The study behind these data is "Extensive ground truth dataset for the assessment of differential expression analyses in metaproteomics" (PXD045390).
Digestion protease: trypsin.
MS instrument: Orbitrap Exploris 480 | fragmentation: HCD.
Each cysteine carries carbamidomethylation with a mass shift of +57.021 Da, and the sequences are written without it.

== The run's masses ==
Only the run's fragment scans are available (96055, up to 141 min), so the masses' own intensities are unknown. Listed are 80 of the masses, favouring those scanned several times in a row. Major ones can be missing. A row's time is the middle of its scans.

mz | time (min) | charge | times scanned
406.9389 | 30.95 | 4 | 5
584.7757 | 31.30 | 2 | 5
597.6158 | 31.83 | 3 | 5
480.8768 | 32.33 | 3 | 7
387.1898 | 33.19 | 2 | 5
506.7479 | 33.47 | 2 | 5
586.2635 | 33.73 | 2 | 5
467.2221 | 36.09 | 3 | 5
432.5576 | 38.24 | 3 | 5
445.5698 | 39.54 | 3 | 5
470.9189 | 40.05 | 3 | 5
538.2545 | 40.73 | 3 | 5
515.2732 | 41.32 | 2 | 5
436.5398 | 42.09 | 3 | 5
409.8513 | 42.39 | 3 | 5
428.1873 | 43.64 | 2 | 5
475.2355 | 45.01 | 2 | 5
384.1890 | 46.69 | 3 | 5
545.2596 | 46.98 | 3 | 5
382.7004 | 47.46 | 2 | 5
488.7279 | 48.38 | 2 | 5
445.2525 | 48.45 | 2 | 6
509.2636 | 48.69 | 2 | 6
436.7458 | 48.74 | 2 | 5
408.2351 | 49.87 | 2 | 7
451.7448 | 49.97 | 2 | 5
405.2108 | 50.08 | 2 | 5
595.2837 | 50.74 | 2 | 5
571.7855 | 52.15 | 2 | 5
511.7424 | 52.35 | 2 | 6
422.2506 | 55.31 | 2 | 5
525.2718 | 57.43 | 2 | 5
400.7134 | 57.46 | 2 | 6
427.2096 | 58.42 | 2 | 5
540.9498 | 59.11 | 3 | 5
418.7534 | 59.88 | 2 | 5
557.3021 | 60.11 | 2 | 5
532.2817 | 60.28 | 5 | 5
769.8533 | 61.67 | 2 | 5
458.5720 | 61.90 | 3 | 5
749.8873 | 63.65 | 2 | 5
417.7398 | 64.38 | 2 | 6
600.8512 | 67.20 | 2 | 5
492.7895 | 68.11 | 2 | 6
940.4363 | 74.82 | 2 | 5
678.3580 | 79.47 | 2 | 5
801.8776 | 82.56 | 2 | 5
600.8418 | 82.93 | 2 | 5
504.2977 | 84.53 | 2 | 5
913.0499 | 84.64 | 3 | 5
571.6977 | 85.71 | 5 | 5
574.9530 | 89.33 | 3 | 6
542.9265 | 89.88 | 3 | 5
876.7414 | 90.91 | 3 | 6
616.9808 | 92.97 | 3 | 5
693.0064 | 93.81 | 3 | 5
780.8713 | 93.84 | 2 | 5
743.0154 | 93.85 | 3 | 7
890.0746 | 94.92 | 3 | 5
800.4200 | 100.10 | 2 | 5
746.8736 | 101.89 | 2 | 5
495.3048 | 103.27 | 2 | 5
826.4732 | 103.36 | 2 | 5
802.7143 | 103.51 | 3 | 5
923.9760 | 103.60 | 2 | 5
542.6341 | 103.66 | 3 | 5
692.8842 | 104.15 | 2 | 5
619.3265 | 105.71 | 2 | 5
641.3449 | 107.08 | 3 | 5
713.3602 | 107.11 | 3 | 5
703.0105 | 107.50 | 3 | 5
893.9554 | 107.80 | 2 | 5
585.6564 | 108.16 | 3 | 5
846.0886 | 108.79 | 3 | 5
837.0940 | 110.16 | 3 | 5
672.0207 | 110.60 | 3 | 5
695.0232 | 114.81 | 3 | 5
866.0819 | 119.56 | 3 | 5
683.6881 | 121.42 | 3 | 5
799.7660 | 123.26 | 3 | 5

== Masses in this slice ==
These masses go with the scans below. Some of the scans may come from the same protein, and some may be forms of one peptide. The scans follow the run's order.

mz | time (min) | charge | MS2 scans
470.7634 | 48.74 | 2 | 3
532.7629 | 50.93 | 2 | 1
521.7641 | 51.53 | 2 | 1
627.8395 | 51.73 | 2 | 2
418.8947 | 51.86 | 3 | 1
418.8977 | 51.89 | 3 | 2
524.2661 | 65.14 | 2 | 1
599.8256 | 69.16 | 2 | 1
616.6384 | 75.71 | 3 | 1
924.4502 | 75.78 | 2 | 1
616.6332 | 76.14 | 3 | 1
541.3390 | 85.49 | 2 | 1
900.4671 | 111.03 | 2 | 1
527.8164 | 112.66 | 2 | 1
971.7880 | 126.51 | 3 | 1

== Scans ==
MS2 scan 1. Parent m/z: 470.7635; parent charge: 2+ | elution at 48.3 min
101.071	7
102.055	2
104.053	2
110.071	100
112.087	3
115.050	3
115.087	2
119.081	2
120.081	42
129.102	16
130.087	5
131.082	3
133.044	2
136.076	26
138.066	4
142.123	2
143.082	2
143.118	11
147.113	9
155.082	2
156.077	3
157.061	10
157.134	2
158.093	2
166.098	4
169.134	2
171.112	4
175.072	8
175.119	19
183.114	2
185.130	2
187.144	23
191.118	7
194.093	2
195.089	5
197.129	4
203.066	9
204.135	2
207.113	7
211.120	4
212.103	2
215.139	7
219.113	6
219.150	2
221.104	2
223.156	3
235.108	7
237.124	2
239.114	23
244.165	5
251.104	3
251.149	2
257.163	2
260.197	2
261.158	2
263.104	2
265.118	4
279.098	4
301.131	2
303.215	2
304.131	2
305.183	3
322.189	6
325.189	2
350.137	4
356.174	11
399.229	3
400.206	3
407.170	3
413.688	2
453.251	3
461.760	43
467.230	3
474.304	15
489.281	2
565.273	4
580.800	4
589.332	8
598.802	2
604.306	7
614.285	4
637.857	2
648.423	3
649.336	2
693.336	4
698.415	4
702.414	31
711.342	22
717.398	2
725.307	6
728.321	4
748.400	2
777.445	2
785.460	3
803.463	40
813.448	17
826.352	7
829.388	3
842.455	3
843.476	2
Annotated peaks:
110.071,imm H
112.087,imm R-NH3
158.093,y1-NH3+
175.072,int. DS-CO
175.119,y1+
187.144,int. TL-CO
197.129,int. TL-H2O
203.066,int. DS
211.120,a2+
215.139,int. TL
221.104,b2-H2O+
239.114,b2+
257.163,y2-NH3+
461.760,parent-H2O++
467.230,b4+
474.304,y4+
589.332,y5+
649.336,b6-H2O+
702.414,y6+
748.400,b7-H2O+
785.460,y7-H2O+
803.463,y7+
Hits: {"HTLDSLVR": "99%"}
From: Glycosyltransferase (pssI, Q1MD40, Rhizobium johnstonii)

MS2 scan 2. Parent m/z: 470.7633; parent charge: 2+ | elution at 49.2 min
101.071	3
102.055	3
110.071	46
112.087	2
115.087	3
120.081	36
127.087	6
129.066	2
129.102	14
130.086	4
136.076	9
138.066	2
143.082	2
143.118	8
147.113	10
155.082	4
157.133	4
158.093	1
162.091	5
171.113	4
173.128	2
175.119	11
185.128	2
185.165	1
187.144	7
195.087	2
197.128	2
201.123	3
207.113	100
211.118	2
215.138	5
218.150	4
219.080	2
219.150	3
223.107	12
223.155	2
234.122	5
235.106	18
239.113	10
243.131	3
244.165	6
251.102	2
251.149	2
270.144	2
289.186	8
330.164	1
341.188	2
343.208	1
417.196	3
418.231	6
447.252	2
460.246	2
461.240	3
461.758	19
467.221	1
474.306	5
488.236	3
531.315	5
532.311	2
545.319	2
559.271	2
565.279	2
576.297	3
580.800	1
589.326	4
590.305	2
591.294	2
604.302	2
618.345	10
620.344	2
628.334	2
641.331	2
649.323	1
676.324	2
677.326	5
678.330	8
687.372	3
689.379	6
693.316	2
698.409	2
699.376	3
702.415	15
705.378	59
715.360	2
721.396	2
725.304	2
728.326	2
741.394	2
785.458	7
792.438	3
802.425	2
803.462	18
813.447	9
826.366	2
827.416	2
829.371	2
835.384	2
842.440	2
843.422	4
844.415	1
The same precursor as scan 1. The peaks in common include that scan's b2+, b4+, y1+, y4+, y5+, y6+ and y7+.
Annotated peaks:
110.071,imm H
112.087,imm R-NH3
158.093,y1-NH3+
175.119,y1+
211.118,a2+
239.113,b2+
330.164,int. TLD
417.196,int. TLDS
461.758,parent-H2O++
467.221,b4+
474.306,y4+
589.326,y5+
649.323,b6-H2O+
702.415,y6+
785.458,y7-H2O+
803.462,y7+
Hits: {"HTLDSLVR": "99%"}
From: Glycosyltransferase (pssI, Q1MD40, Rhizobium johnstonii)
Likely co-fragmented peptide: SFSSIEAAK, charge 2, m/z 470.24; its peaks: y1+ 147.113, y2+ 218.150, b2+ 235.106, y3+ 289.186, y4+ 418.231, y5+ 531.315, y6+ 618.345, y7+ 705.378

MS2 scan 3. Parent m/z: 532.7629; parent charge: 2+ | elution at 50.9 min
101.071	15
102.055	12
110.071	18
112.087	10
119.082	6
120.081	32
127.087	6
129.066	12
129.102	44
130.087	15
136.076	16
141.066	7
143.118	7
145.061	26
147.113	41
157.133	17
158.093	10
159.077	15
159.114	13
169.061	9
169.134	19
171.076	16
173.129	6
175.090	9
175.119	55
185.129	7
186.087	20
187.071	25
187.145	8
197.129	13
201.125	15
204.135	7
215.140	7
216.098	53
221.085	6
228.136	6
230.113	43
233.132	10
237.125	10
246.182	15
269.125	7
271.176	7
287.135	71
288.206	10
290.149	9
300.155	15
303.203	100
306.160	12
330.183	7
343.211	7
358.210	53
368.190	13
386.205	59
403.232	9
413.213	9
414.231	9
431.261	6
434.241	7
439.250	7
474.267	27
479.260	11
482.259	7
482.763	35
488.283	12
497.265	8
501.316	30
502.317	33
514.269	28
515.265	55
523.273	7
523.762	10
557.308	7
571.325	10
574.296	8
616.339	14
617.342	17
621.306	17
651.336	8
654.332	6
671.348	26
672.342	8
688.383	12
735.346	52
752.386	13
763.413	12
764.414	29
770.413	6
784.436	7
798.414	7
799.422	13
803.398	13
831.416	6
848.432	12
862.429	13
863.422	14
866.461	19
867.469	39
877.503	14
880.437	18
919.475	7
Annotated peaks:
112.087,imm R-NH3
145.061,b2+
158.093,y1-NH3+
175.119,y1+
216.098,b3+
290.149,y2+
386.205,y3-NH3+
403.232,y3+
474.267,y4+
557.308,y5-CH4SO+
621.306,y5+
671.348,y6-CH4SO+
735.346,y6+
784.436,y7-CH4SO+
831.416,y7-NH3+
848.432,y7+
919.475,y8+
Hits: {"SGALNM[Oxidation]ALDR via the M+1 peak": "99%"}
From: Glycosyltransferase (pssI, Q1MD40, Rhizobium johnstonii)

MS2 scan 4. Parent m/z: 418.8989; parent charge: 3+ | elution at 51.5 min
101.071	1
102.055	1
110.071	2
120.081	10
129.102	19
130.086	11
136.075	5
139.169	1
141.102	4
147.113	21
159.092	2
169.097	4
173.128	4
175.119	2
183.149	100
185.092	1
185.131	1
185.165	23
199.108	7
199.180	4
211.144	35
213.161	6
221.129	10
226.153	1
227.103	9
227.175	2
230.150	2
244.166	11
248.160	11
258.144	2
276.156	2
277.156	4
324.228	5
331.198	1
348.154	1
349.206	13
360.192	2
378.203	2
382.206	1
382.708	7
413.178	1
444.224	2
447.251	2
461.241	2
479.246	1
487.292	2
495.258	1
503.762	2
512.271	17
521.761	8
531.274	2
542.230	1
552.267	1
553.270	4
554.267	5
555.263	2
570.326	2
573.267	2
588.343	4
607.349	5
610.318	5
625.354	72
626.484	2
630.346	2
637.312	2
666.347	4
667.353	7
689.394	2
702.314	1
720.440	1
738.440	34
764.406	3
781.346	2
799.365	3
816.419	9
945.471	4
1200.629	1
Annotated peaks:
102.055,imm E
129.102,y1-H2O+
130.086,y1-NH3+
147.113,y1+
159.092,imm W
185.165,a2+
213.161,b2+
226.153,y2-H2O+
244.166,y2+
521.761,y8++
630.346,y5+
816.419,y6+
945.471,y7+
Hits: {"IVPEWEKEPK": "90%"}
From: Glycosyltransferase (pssI, Q1MD40, Rhizobium johnstonii)
Likely co-fragmented peptide: PILYTTK, charge 2, m/z 418.25; its peaks: b2+ 211.144, y2+ 248.160, b3+ 324.228, y3+ 349.206, b4+ 487.292, y4+ 512.271, b5+ 588.343, y5+ 625.354, y6+ 738.440

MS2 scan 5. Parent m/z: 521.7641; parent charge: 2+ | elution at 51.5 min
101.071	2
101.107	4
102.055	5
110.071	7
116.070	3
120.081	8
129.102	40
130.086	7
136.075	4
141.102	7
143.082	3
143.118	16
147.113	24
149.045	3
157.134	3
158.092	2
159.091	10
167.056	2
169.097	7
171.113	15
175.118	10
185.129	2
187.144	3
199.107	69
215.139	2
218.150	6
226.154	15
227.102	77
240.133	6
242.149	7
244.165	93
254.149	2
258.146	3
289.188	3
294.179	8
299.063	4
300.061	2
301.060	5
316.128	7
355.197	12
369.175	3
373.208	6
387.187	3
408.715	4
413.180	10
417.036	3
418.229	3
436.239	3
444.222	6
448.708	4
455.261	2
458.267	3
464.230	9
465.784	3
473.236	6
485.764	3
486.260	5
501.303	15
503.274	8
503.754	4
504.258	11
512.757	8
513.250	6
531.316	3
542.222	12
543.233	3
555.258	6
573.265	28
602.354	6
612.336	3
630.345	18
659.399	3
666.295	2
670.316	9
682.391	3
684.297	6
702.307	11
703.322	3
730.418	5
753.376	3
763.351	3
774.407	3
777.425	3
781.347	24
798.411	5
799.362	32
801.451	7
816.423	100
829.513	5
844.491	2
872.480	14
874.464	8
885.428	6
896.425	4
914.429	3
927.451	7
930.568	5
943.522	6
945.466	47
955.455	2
Against scan 4, this peptide measures about 212.16 Da lighter. The peaks in common include scan 4's y1+, y2+, y5+, y6+ and y7+.
Annotated peaks:
101.107,imm K
102.055,imm E
129.102,y1-H2O+
130.086,y1-NH3+
147.113,y1+
159.091,imm W
199.107,a2+
226.154,y2-H2O+
227.102,b2+
240.133,int. EK-H2O
242.149,y4-H2O++
244.165,y2+
258.146,int. EK
316.128,int. EW
355.197,y3-H2O+
369.175,int. EKE-H2O
373.208,y3+
387.187,int. EKE
408.715,y6++
413.180,b3+
444.222,int. WEK
448.708,b7++
464.230,y7-H2O++
473.236,y7++
501.303,y4+
512.757,parent-H2O++
513.250,parent-NH3++
542.222,b4+
573.265,int. EWEK
612.336,y5-H2O+
630.345,y5+
670.316,b5+
781.347,b6-H2O+
798.411,y6-H2O+
799.362,b6+
816.423,y6+
927.451,y7-H2O+
945.466,y7+
Hits: {"PEWEKEPK": "99%"}
From: Glycosyltransferase (pssI, Q1MD40, Rhizobium johnstonii)

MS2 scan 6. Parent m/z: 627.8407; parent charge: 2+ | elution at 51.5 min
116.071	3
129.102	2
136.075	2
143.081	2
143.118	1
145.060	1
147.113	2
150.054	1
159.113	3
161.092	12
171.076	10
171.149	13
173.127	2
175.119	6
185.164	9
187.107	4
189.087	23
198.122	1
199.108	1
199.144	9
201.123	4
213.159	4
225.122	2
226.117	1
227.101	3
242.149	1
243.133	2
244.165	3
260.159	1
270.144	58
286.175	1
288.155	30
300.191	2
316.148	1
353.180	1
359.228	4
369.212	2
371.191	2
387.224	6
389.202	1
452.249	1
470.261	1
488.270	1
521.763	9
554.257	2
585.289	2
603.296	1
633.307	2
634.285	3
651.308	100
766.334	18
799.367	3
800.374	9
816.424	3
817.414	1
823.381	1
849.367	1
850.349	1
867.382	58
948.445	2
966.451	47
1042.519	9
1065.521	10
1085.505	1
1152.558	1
The same neutral mass as scan 4, at another charge and at about the same time. Shared peaks include that scan's b2+, y1+, y2+, y6+ and y8++.
Annotated peaks:
129.102,y1-H2O+
147.113,y1+
185.164,a2+
213.159,b2+
244.165,y2+
521.763,y8++
816.424,y6+
1042.519,y8+
Hits: {"IVPEWEKEPK": "90%"}
From: Glycosyltransferase (pssI, Q1MD40, Rhizobium johnstonii)
Likely co-fragmented peptide: TSVVTDPSYER, charge 2, m/z 627.30; its peaks: y1+ 175.119, b2+ 189.087, b3+ 288.155, b4+ 387.224, b5+ 488.270, y4+ 554.257, b6+ 603.296, y5+ 651.308, y6+ 766.334, y7+ 867.382, y8+ 966.451, y9+ 1065.521, y10+ 1152.558

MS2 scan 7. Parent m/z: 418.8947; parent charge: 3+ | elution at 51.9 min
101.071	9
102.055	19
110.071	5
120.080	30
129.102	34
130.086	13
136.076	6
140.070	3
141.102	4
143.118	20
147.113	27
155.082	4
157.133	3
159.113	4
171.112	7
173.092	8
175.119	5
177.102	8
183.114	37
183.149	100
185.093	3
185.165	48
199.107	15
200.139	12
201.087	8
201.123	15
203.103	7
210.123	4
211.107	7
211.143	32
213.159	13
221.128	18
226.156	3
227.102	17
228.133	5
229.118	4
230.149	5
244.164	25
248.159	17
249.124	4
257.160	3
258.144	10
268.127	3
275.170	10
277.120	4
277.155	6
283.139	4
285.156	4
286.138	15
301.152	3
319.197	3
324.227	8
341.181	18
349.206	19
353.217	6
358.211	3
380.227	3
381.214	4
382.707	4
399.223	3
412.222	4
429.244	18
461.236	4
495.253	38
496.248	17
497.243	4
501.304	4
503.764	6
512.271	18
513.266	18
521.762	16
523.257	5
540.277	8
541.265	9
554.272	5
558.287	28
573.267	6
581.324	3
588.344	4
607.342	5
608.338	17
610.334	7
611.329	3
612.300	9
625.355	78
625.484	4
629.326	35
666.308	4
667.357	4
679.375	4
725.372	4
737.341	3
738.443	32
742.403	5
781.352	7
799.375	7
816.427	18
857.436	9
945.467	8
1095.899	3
Same neutral mass as scan 6, in a different charge state and at about the same time. Recurring here: that scan's b2+, y1+, y2+, y6+ and y8++.
Annotated peaks:
102.055,imm E
129.102,y1-H2O+
130.086,y1-NH3+
147.113,y1+
185.165,a2+
213.159,b2+
226.156,y2-H2O+
244.164,y2+
501.304,y4+
521.762,y8++
816.427,y6+
945.467,y7+
Hits: {"IVPEWEKEPK": "90%"}
From: Glycosyltransferase (pssI, Q1MD40, Rhizobium johnstonii)
Likely co-fragmented peptide: PILYTTK, charge 2, m/z 418.25; its peaks: b2+ 211.143, y2+ 248.159, b3+ 324.227, y3+ 349.206, y4+ 512.271, y5+ 625.355, y6+ 738.443

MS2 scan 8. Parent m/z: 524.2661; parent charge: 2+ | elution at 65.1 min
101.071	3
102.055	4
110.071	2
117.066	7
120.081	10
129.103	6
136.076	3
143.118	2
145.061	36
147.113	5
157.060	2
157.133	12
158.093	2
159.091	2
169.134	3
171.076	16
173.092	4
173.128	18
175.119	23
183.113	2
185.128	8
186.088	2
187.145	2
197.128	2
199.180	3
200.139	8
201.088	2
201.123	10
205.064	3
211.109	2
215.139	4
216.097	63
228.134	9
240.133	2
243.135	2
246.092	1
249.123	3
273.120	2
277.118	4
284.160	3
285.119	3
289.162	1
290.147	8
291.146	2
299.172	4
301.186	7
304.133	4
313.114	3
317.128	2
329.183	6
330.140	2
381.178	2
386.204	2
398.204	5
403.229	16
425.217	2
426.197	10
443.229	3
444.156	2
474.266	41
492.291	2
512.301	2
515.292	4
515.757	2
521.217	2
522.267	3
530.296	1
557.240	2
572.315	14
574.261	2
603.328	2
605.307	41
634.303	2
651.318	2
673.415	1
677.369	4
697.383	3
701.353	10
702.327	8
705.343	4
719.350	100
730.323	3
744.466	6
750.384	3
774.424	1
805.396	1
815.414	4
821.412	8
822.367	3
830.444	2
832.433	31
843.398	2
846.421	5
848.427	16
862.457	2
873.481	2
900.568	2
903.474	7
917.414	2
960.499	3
Annotated peaks:
117.066,a2+
145.061,b2+
157.133,int. AL-CO
158.093,y1-NH3+
175.119,y1+
185.128,int. AL
200.139,int. LN-CO
216.097,b3+
228.134,int. LN
246.092,int. NM
273.120,y2-NH3+
290.147,y2+
299.172,int. ALN
301.186,a4+
317.128,int. NMA
329.183,b4+
386.204,y3-NH3+
403.229,y3+
425.217,b5-H2O+
426.197,b5-NH3+
443.229,b5+
474.266,y4+
515.757,parent-NH3++
557.240,b6-NH3+
574.261,b6+
605.307,y5+
702.327,y6-NH3+
719.350,y6+
815.414,y7-NH3+
832.433,y7+
903.474,y8+
960.499,y9+
Hits: {"SGALNMALDR": "99%"}
From: Glycosyltransferase (pssI, Q1MD40, Rhizobium johnstonii)
Likely co-fragmented peptide: SIFEGPGSVR, charge 2, m/z 524.77; its peaks: b2+ 201.123, y5+ 515.292, y6+ 572.315, y7+ 701.353, y8+ 848.427

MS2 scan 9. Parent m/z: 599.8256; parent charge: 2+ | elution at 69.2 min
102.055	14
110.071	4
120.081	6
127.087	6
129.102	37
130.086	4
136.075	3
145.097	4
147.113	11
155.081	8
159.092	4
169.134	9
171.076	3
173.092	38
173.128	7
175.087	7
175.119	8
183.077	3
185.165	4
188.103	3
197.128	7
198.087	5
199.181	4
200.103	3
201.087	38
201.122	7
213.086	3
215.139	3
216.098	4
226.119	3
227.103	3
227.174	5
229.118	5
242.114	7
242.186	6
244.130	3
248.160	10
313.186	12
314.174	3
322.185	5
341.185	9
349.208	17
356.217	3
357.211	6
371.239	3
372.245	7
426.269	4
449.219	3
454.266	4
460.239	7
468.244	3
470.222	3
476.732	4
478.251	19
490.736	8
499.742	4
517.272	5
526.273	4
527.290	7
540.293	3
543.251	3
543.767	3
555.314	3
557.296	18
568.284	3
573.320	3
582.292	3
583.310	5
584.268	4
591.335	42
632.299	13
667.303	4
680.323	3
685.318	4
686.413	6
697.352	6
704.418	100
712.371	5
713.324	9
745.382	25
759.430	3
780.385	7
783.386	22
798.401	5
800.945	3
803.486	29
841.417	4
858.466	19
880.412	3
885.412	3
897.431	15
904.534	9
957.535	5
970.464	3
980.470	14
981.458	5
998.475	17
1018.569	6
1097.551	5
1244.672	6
Annotated peaks:
102.055,imm E
175.119,y1+
242.114,b3+
313.186,a4+
341.185,b4+
426.269,a5+
454.266,b5+
517.272,y5+
632.299,y6+
745.382,y7+
858.466,y8+
957.535,y9+
Hits: {"SGPVIIDAAEAR": "90%"}
From: tRNA dimethylallyltransferase (miaA, Q1ME89, Rhizobium johnstonii)

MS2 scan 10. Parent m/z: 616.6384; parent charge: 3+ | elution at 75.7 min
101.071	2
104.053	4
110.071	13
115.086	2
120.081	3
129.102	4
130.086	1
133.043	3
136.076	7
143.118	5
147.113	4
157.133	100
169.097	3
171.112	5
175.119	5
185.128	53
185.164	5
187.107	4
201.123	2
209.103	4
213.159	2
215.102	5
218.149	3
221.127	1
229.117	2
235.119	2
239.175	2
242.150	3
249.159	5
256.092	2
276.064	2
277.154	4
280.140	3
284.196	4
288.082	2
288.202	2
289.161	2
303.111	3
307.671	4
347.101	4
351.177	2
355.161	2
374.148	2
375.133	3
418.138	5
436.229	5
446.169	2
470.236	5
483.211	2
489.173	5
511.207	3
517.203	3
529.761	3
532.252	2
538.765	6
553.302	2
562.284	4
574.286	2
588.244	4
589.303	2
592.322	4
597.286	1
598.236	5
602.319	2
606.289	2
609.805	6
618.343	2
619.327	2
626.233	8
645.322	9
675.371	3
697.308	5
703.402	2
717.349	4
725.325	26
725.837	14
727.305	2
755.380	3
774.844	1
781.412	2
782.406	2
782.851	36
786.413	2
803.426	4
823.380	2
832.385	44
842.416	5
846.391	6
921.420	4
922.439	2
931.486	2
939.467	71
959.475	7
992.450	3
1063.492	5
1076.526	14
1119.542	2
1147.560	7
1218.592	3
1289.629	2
Annotated peaks:
110.071,imm H
120.081,imm F
133.043,imm C(cam)
136.076,imm Y
157.133,a2+
175.119,y1+
185.128,b2+
185.164,int. IV-CO
187.107,int. VD-CO
209.103,int. AH
213.159,int. IV
215.102,int. VD
235.119,int. HP
276.064,int. DC
280.140,int. AAH
284.196,b3+
289.161,y3+
303.111,int. CAA
347.101,int. DCA
351.177,int. AAAH
374.148,int. CAAA
375.133,int. VDC
418.138,int. DCAA
436.229,y4+
446.169,int. VDCA
470.236,y9++
529.761,y10-H2O++
538.765,y10++
574.286,y11++
592.322,y6+
609.805,y12++
645.322,y13++
755.380,y7+
782.851,y15++
823.380,y16-H2O++
832.385,y16++
842.416,y8+
922.439,y9-NH3+
939.467,y9+
1076.526,y10+
1147.560,y11+
1218.592,y12+
1289.629,y13+
Hits: {"AIVDCAAAHPSYGVFGGR": "90%"}
From: Glycosyltransferase (pssI, Q1MD40, Rhizobium johnstonii)
Likely co-fragmented peptide: AVAAGMNPM[Oxidation]DLK, charge 2, m/z 617.30; its peaks: y1+ 147.113, b2+ 171.112, b3+ 242.150, y8+ 921.420, y9+ 992.450, y10+ 1063.492

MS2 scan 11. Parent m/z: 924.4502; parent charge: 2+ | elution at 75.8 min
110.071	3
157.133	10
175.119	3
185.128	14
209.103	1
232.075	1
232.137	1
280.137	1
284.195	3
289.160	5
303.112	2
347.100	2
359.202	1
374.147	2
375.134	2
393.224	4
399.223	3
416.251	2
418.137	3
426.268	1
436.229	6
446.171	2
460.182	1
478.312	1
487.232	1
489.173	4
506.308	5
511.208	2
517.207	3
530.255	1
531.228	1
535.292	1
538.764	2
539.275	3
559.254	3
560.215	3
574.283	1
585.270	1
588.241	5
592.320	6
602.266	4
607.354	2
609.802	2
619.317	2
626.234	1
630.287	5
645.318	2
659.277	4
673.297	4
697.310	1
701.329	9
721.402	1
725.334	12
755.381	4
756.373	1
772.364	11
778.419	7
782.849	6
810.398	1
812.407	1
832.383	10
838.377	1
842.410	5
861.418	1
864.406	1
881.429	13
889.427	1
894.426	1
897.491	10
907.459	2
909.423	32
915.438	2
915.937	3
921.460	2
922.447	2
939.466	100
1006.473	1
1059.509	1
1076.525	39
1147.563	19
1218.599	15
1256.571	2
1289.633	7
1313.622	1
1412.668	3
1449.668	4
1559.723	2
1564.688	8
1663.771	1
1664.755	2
The same neutral mass as scan 10, in a different charge state and at about the same time. The peaks in common include that scan's y11+, y11++, y12+, y12++, y13+, y13++, y15++ and y16++.
Annotated peaks:
110.071,imm H
157.133,a2+
175.119,y1+
185.128,b2+
209.103,int. AH
232.075,int. CA
232.137,y2+
280.137,int. AAH
284.195,b3+
289.160,y3+
303.112,int. CAA
347.100,int. DCA
374.147,int. CAAA
375.134,int. VDC
399.223,b4+
418.137,int. DCAA
436.229,y4+
446.171,int. VDCA
530.255,y10-NH3++
535.292,y5+
538.764,y10++
559.254,b5+
574.283,y11++
592.320,y6+
609.802,y12++
630.287,b6+
645.318,y13++
701.329,b7+
725.334,y14++
755.381,y7+
772.364,b8+
782.849,y15++
832.383,y16++
842.410,y8+
881.429,a9+
909.423,b9+
915.438,parent-H2O++
915.937,parent-NH3++
921.460,y9-H2O+
922.447,y9-NH3+
939.466,y9+
1006.473,b10+
1059.509,y10-NH3+
1076.525,y10+
1147.563,y11+
1218.599,y12+
1256.571,b12+
1289.633,y13+
1412.668,b14+
1449.668,y14+
1559.723,b15+
1564.688,y15+
1663.771,y16+
Hits: {"AIVDCAAAHPSYGVFGGR": "99%"}
From: Glycosyltransferase (pssI, Q1MD40, Rhizobium johnstonii)

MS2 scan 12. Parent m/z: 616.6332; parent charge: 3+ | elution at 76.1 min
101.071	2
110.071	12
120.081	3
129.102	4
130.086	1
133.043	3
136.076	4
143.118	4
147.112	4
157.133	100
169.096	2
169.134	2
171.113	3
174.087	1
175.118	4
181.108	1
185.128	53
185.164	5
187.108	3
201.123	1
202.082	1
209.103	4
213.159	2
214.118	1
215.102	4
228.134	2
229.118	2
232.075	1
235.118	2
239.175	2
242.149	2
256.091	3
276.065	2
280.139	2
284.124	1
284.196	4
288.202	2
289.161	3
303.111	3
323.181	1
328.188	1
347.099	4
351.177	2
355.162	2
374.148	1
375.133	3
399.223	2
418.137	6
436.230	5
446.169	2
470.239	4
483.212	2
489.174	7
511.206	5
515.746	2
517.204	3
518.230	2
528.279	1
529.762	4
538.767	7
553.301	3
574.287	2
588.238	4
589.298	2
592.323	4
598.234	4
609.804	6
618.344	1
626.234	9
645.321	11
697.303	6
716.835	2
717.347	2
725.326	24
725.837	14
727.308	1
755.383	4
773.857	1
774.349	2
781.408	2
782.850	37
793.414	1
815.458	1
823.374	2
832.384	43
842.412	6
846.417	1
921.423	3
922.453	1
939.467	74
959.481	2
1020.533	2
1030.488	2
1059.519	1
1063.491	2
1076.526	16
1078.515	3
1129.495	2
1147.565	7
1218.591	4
The same neutral mass as scan 11, in a different charge state and at about the same time. Recurring here: scan 11's y10++, y11+, y11++, y12+, y12++, y13++, y15++ and y16++.
Annotated peaks:
110.071,imm H
120.081,imm F
133.043,imm C(cam)
136.076,imm Y
157.133,a2+
175.118,y1+
181.108,int. AH-CO
185.128,b2+
185.164,int. IV-CO
187.108,int. VD-CO
209.103,int. AH
213.159,int. IV
214.118,int. AAA
215.102,int. VD
232.075,int. CA
235.118,int. HP
276.065,int. DC
280.139,int. AAH
284.196,b3+
289.161,y3+
303.111,int. CAA
328.188,int. IVD
347.099,int. DCA
351.177,int. AAAH
374.148,int. CAAA
375.133,int. VDC
399.223,b4+
418.137,int. DCAA
436.230,y4+
446.169,int. VDCA
470.239,y9++
529.762,y10-H2O++
538.767,y10++
574.287,y11++
592.323,y6+
609.804,y12++
645.321,y13++
755.383,y7+
782.850,y15++
823.374,y16-H2O++
832.384,y16++
842.412,y8+
939.467,y9+
1076.526,y10+
1147.565,y11+
1218.591,y12+
Hits: {"AIVDCAAAHPSYGVFGGR": "99%"}
From: Glycosyltransferase (pssI, Q1MD40, Rhizobium johnstonii)

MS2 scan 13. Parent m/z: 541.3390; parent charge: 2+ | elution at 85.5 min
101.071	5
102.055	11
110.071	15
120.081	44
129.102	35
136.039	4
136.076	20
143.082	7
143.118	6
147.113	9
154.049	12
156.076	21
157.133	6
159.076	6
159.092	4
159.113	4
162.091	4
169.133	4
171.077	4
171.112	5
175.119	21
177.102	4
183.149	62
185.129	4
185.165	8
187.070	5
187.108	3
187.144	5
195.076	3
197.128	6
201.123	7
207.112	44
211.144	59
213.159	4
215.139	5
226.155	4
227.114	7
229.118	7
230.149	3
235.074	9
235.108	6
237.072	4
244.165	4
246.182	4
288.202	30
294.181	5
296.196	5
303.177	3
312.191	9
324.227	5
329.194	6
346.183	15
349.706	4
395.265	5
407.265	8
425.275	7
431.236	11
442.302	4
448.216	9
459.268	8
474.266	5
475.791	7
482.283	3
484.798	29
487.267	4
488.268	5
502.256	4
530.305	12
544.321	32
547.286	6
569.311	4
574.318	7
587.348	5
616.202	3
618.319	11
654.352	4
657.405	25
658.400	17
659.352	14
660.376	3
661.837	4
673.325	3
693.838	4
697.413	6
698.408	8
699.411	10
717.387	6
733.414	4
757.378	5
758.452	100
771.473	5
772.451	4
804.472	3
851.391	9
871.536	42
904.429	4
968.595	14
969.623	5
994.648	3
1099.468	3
Annotated peaks:
101.071,imm Q
175.119,y1+
183.149,a2+
211.144,b2+
294.181,int. PIT-H2O
303.177,y2+
312.191,int. PIT
324.227,b3+
407.265,b4-H2O+
425.275,b4+
431.236,y3+
475.791,y8-H2O++
484.798,y8++
544.321,y4+
657.405,y5+
758.452,y6+
871.536,y7+
968.595,y8+
Hits: {"LPITILQQR": "99%"}
From: Glycosyltransferase (pssI, Q1MD40, Rhizobium johnstonii)

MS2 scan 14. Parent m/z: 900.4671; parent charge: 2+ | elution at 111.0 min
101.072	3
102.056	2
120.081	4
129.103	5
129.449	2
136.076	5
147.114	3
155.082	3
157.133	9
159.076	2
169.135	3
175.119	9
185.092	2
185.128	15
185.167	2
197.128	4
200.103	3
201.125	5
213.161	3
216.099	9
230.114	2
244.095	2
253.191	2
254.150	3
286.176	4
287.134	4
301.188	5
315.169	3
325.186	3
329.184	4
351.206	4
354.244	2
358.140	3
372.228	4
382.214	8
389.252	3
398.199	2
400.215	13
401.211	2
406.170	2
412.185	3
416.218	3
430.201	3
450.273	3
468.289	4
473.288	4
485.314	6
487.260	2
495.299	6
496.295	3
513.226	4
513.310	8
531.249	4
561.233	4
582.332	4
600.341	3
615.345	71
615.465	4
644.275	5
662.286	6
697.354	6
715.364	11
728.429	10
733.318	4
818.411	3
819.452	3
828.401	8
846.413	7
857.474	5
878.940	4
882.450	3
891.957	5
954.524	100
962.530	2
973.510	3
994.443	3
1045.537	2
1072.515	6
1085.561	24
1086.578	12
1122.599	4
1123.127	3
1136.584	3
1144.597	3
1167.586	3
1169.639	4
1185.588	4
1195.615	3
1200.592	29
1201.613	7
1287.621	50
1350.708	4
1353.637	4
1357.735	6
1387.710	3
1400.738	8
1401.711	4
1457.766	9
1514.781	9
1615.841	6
Annotated peaks:
102.056,imm E
157.133,a2+
159.076,int. TG
175.119,y1+
185.128,b2+
201.125,int. LS
216.099,int. TGG
286.176,b3+
315.169,int. GGLS
325.186,b4-H2O+
329.184,int. LTGG
372.228,y3-NH3+
382.214,b5-H2O+
389.252,y3+
400.215,b5+
495.299,b6-H2O+
513.310,b6+
582.332,b7-H2O+
600.341,b7+
615.345,y5+
697.354,b8-H2O+
715.364,b8+
728.429,y6+
818.411,a9+
828.401,b9-H2O+
846.413,b9+
857.474,y7+
891.957,parent-NH3++
954.524,y8+
1072.515,b11+
1085.561,y9+
1167.586,b12-H2O+
1185.588,b12+
1200.592,y10+
1287.621,y11+
1514.781,y14+
Hits: {"ALTGGLSDMPEIPETLR": "99%"}
From: tRNA dimethylallyltransferase (miaA, Q1ME89, Rhizobium johnstonii)

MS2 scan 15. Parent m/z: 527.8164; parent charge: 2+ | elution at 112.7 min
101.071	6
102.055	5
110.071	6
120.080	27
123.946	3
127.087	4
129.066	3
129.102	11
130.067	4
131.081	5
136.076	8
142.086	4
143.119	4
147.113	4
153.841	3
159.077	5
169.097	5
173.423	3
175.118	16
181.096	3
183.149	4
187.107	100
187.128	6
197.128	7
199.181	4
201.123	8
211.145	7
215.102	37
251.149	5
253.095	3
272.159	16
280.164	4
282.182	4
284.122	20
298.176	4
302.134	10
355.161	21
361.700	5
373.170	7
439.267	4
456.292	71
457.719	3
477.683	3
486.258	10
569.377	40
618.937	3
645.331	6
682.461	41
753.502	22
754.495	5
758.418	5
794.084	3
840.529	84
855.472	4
Annotated peaks:
131.081,int. SA-CO
159.077,int. SA
169.097,int. PA
175.118,y1+
183.149,int. LP-CO
187.107,a2+
211.145,int. LP
215.102,b2+
272.159,int. SAL
282.182,int. LPA
284.122,b3-H2O+
302.134,b3+
355.161,b4-H2O+
373.170,b4+
439.267,y4-NH3+
456.292,y4+
486.258,b5+
569.377,y5+
682.461,y6+
753.502,y7+
840.529,y8+
Hits: {"DVSALLPALR": "99%"}
From: tRNA dimethylallyltransferase (miaA, Q1ME89, Rhizobium johnstonii)

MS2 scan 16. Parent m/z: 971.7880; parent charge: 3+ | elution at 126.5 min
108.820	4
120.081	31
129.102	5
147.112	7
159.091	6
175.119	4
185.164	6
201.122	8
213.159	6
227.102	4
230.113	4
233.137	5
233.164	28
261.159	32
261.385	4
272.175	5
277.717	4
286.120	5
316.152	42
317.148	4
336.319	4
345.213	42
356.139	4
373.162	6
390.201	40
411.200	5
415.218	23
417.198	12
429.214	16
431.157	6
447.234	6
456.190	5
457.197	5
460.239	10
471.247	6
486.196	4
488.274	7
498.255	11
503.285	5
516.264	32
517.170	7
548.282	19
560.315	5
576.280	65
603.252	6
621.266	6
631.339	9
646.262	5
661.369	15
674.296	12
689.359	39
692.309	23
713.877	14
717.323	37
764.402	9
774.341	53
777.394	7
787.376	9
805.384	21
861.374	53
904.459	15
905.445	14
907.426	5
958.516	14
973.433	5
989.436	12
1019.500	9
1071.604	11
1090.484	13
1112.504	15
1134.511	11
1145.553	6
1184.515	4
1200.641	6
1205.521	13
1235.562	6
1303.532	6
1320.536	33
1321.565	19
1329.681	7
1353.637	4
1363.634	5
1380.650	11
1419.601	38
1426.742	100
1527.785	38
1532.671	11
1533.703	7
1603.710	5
Annotated peaks:
120.081,imm F
129.102,y1-H2O+
147.112,y1+
159.091,imm W
185.164,int. IV-CO
213.159,int. IV
230.113,int. TQ
233.164,a2+
261.159,b2+
286.120,int. PMG
345.213,y3+
390.201,b3+
411.200,int. IEW-H2O
429.214,int. IEW
460.239,y4+
548.282,a4+
576.280,b4+
603.252,y11++
621.266,int. PMGSTF
661.369,a5+
689.359,b5+
717.323,y6+
774.341,y7+
861.374,y8+
989.436,y9+
1090.484,y10+
1112.504,y21++
1205.521,y11+
1320.536,y12+
1380.650,b12+
1419.601,y13+
1532.671,y14+
1603.710,y15+
Hits: {"FIEWIPMGSTFAIVDDTQSGPCDPTK via the M+1 peak": "99%"}
From: Glycosyltransferase (pssI, Q1MD40, Rhizobium johnstonii)

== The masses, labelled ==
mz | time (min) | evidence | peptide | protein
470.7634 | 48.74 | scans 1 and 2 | HTLDSLVR | pssI
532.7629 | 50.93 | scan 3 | SGALNM[Oxidation]ALDR via the M+1 peak | pssI
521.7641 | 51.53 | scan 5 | PEWEKEPK | pssI
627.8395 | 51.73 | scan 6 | IVPEWEKEPK | pssI
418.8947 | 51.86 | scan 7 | IVPEWEKEPK | pssI
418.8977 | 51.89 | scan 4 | IVPEWEKEPK | pssI
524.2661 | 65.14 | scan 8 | SGALNMALDR | pssI
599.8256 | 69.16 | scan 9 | SGPVIIDAAEAR | miaA
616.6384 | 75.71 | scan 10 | AIVDCAAAHPSYGVFGGR | pssI
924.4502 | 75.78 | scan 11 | AIVDCAAAHPSYGVFGGR | pssI
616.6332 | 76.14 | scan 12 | AIVDCAAAHPSYGVFGGR | pssI
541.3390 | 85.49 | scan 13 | LPITILQQR | pssI
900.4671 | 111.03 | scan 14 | ALTGGLSDMPEIPETLR | miaA
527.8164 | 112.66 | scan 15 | DVSALLPALR | miaA
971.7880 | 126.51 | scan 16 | FIEWIPMGSTFAIVDDTQSGPCDPTK via the M+1 peak | pssI

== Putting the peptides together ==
- Scans 1, 2, 3, 4, 5, 6, 7, 8, 10, 11, 12, 13 and 16: 7 peptides of Glycosyltransferase (pssI, Q1MD40, Rhizobium johnstonii). These scans cover residues 22-29, 61-69, 74-83, 105-132 and 135-160 of its 314 residues.
- Scans 9, 14 and 15: 3 peptides of tRNA dimethylallyltransferase (miaA, Q1ME89, Rhizobium johnstonii). These scans cover residues 85-94, 112-128 and 187-198 of its 297 residues.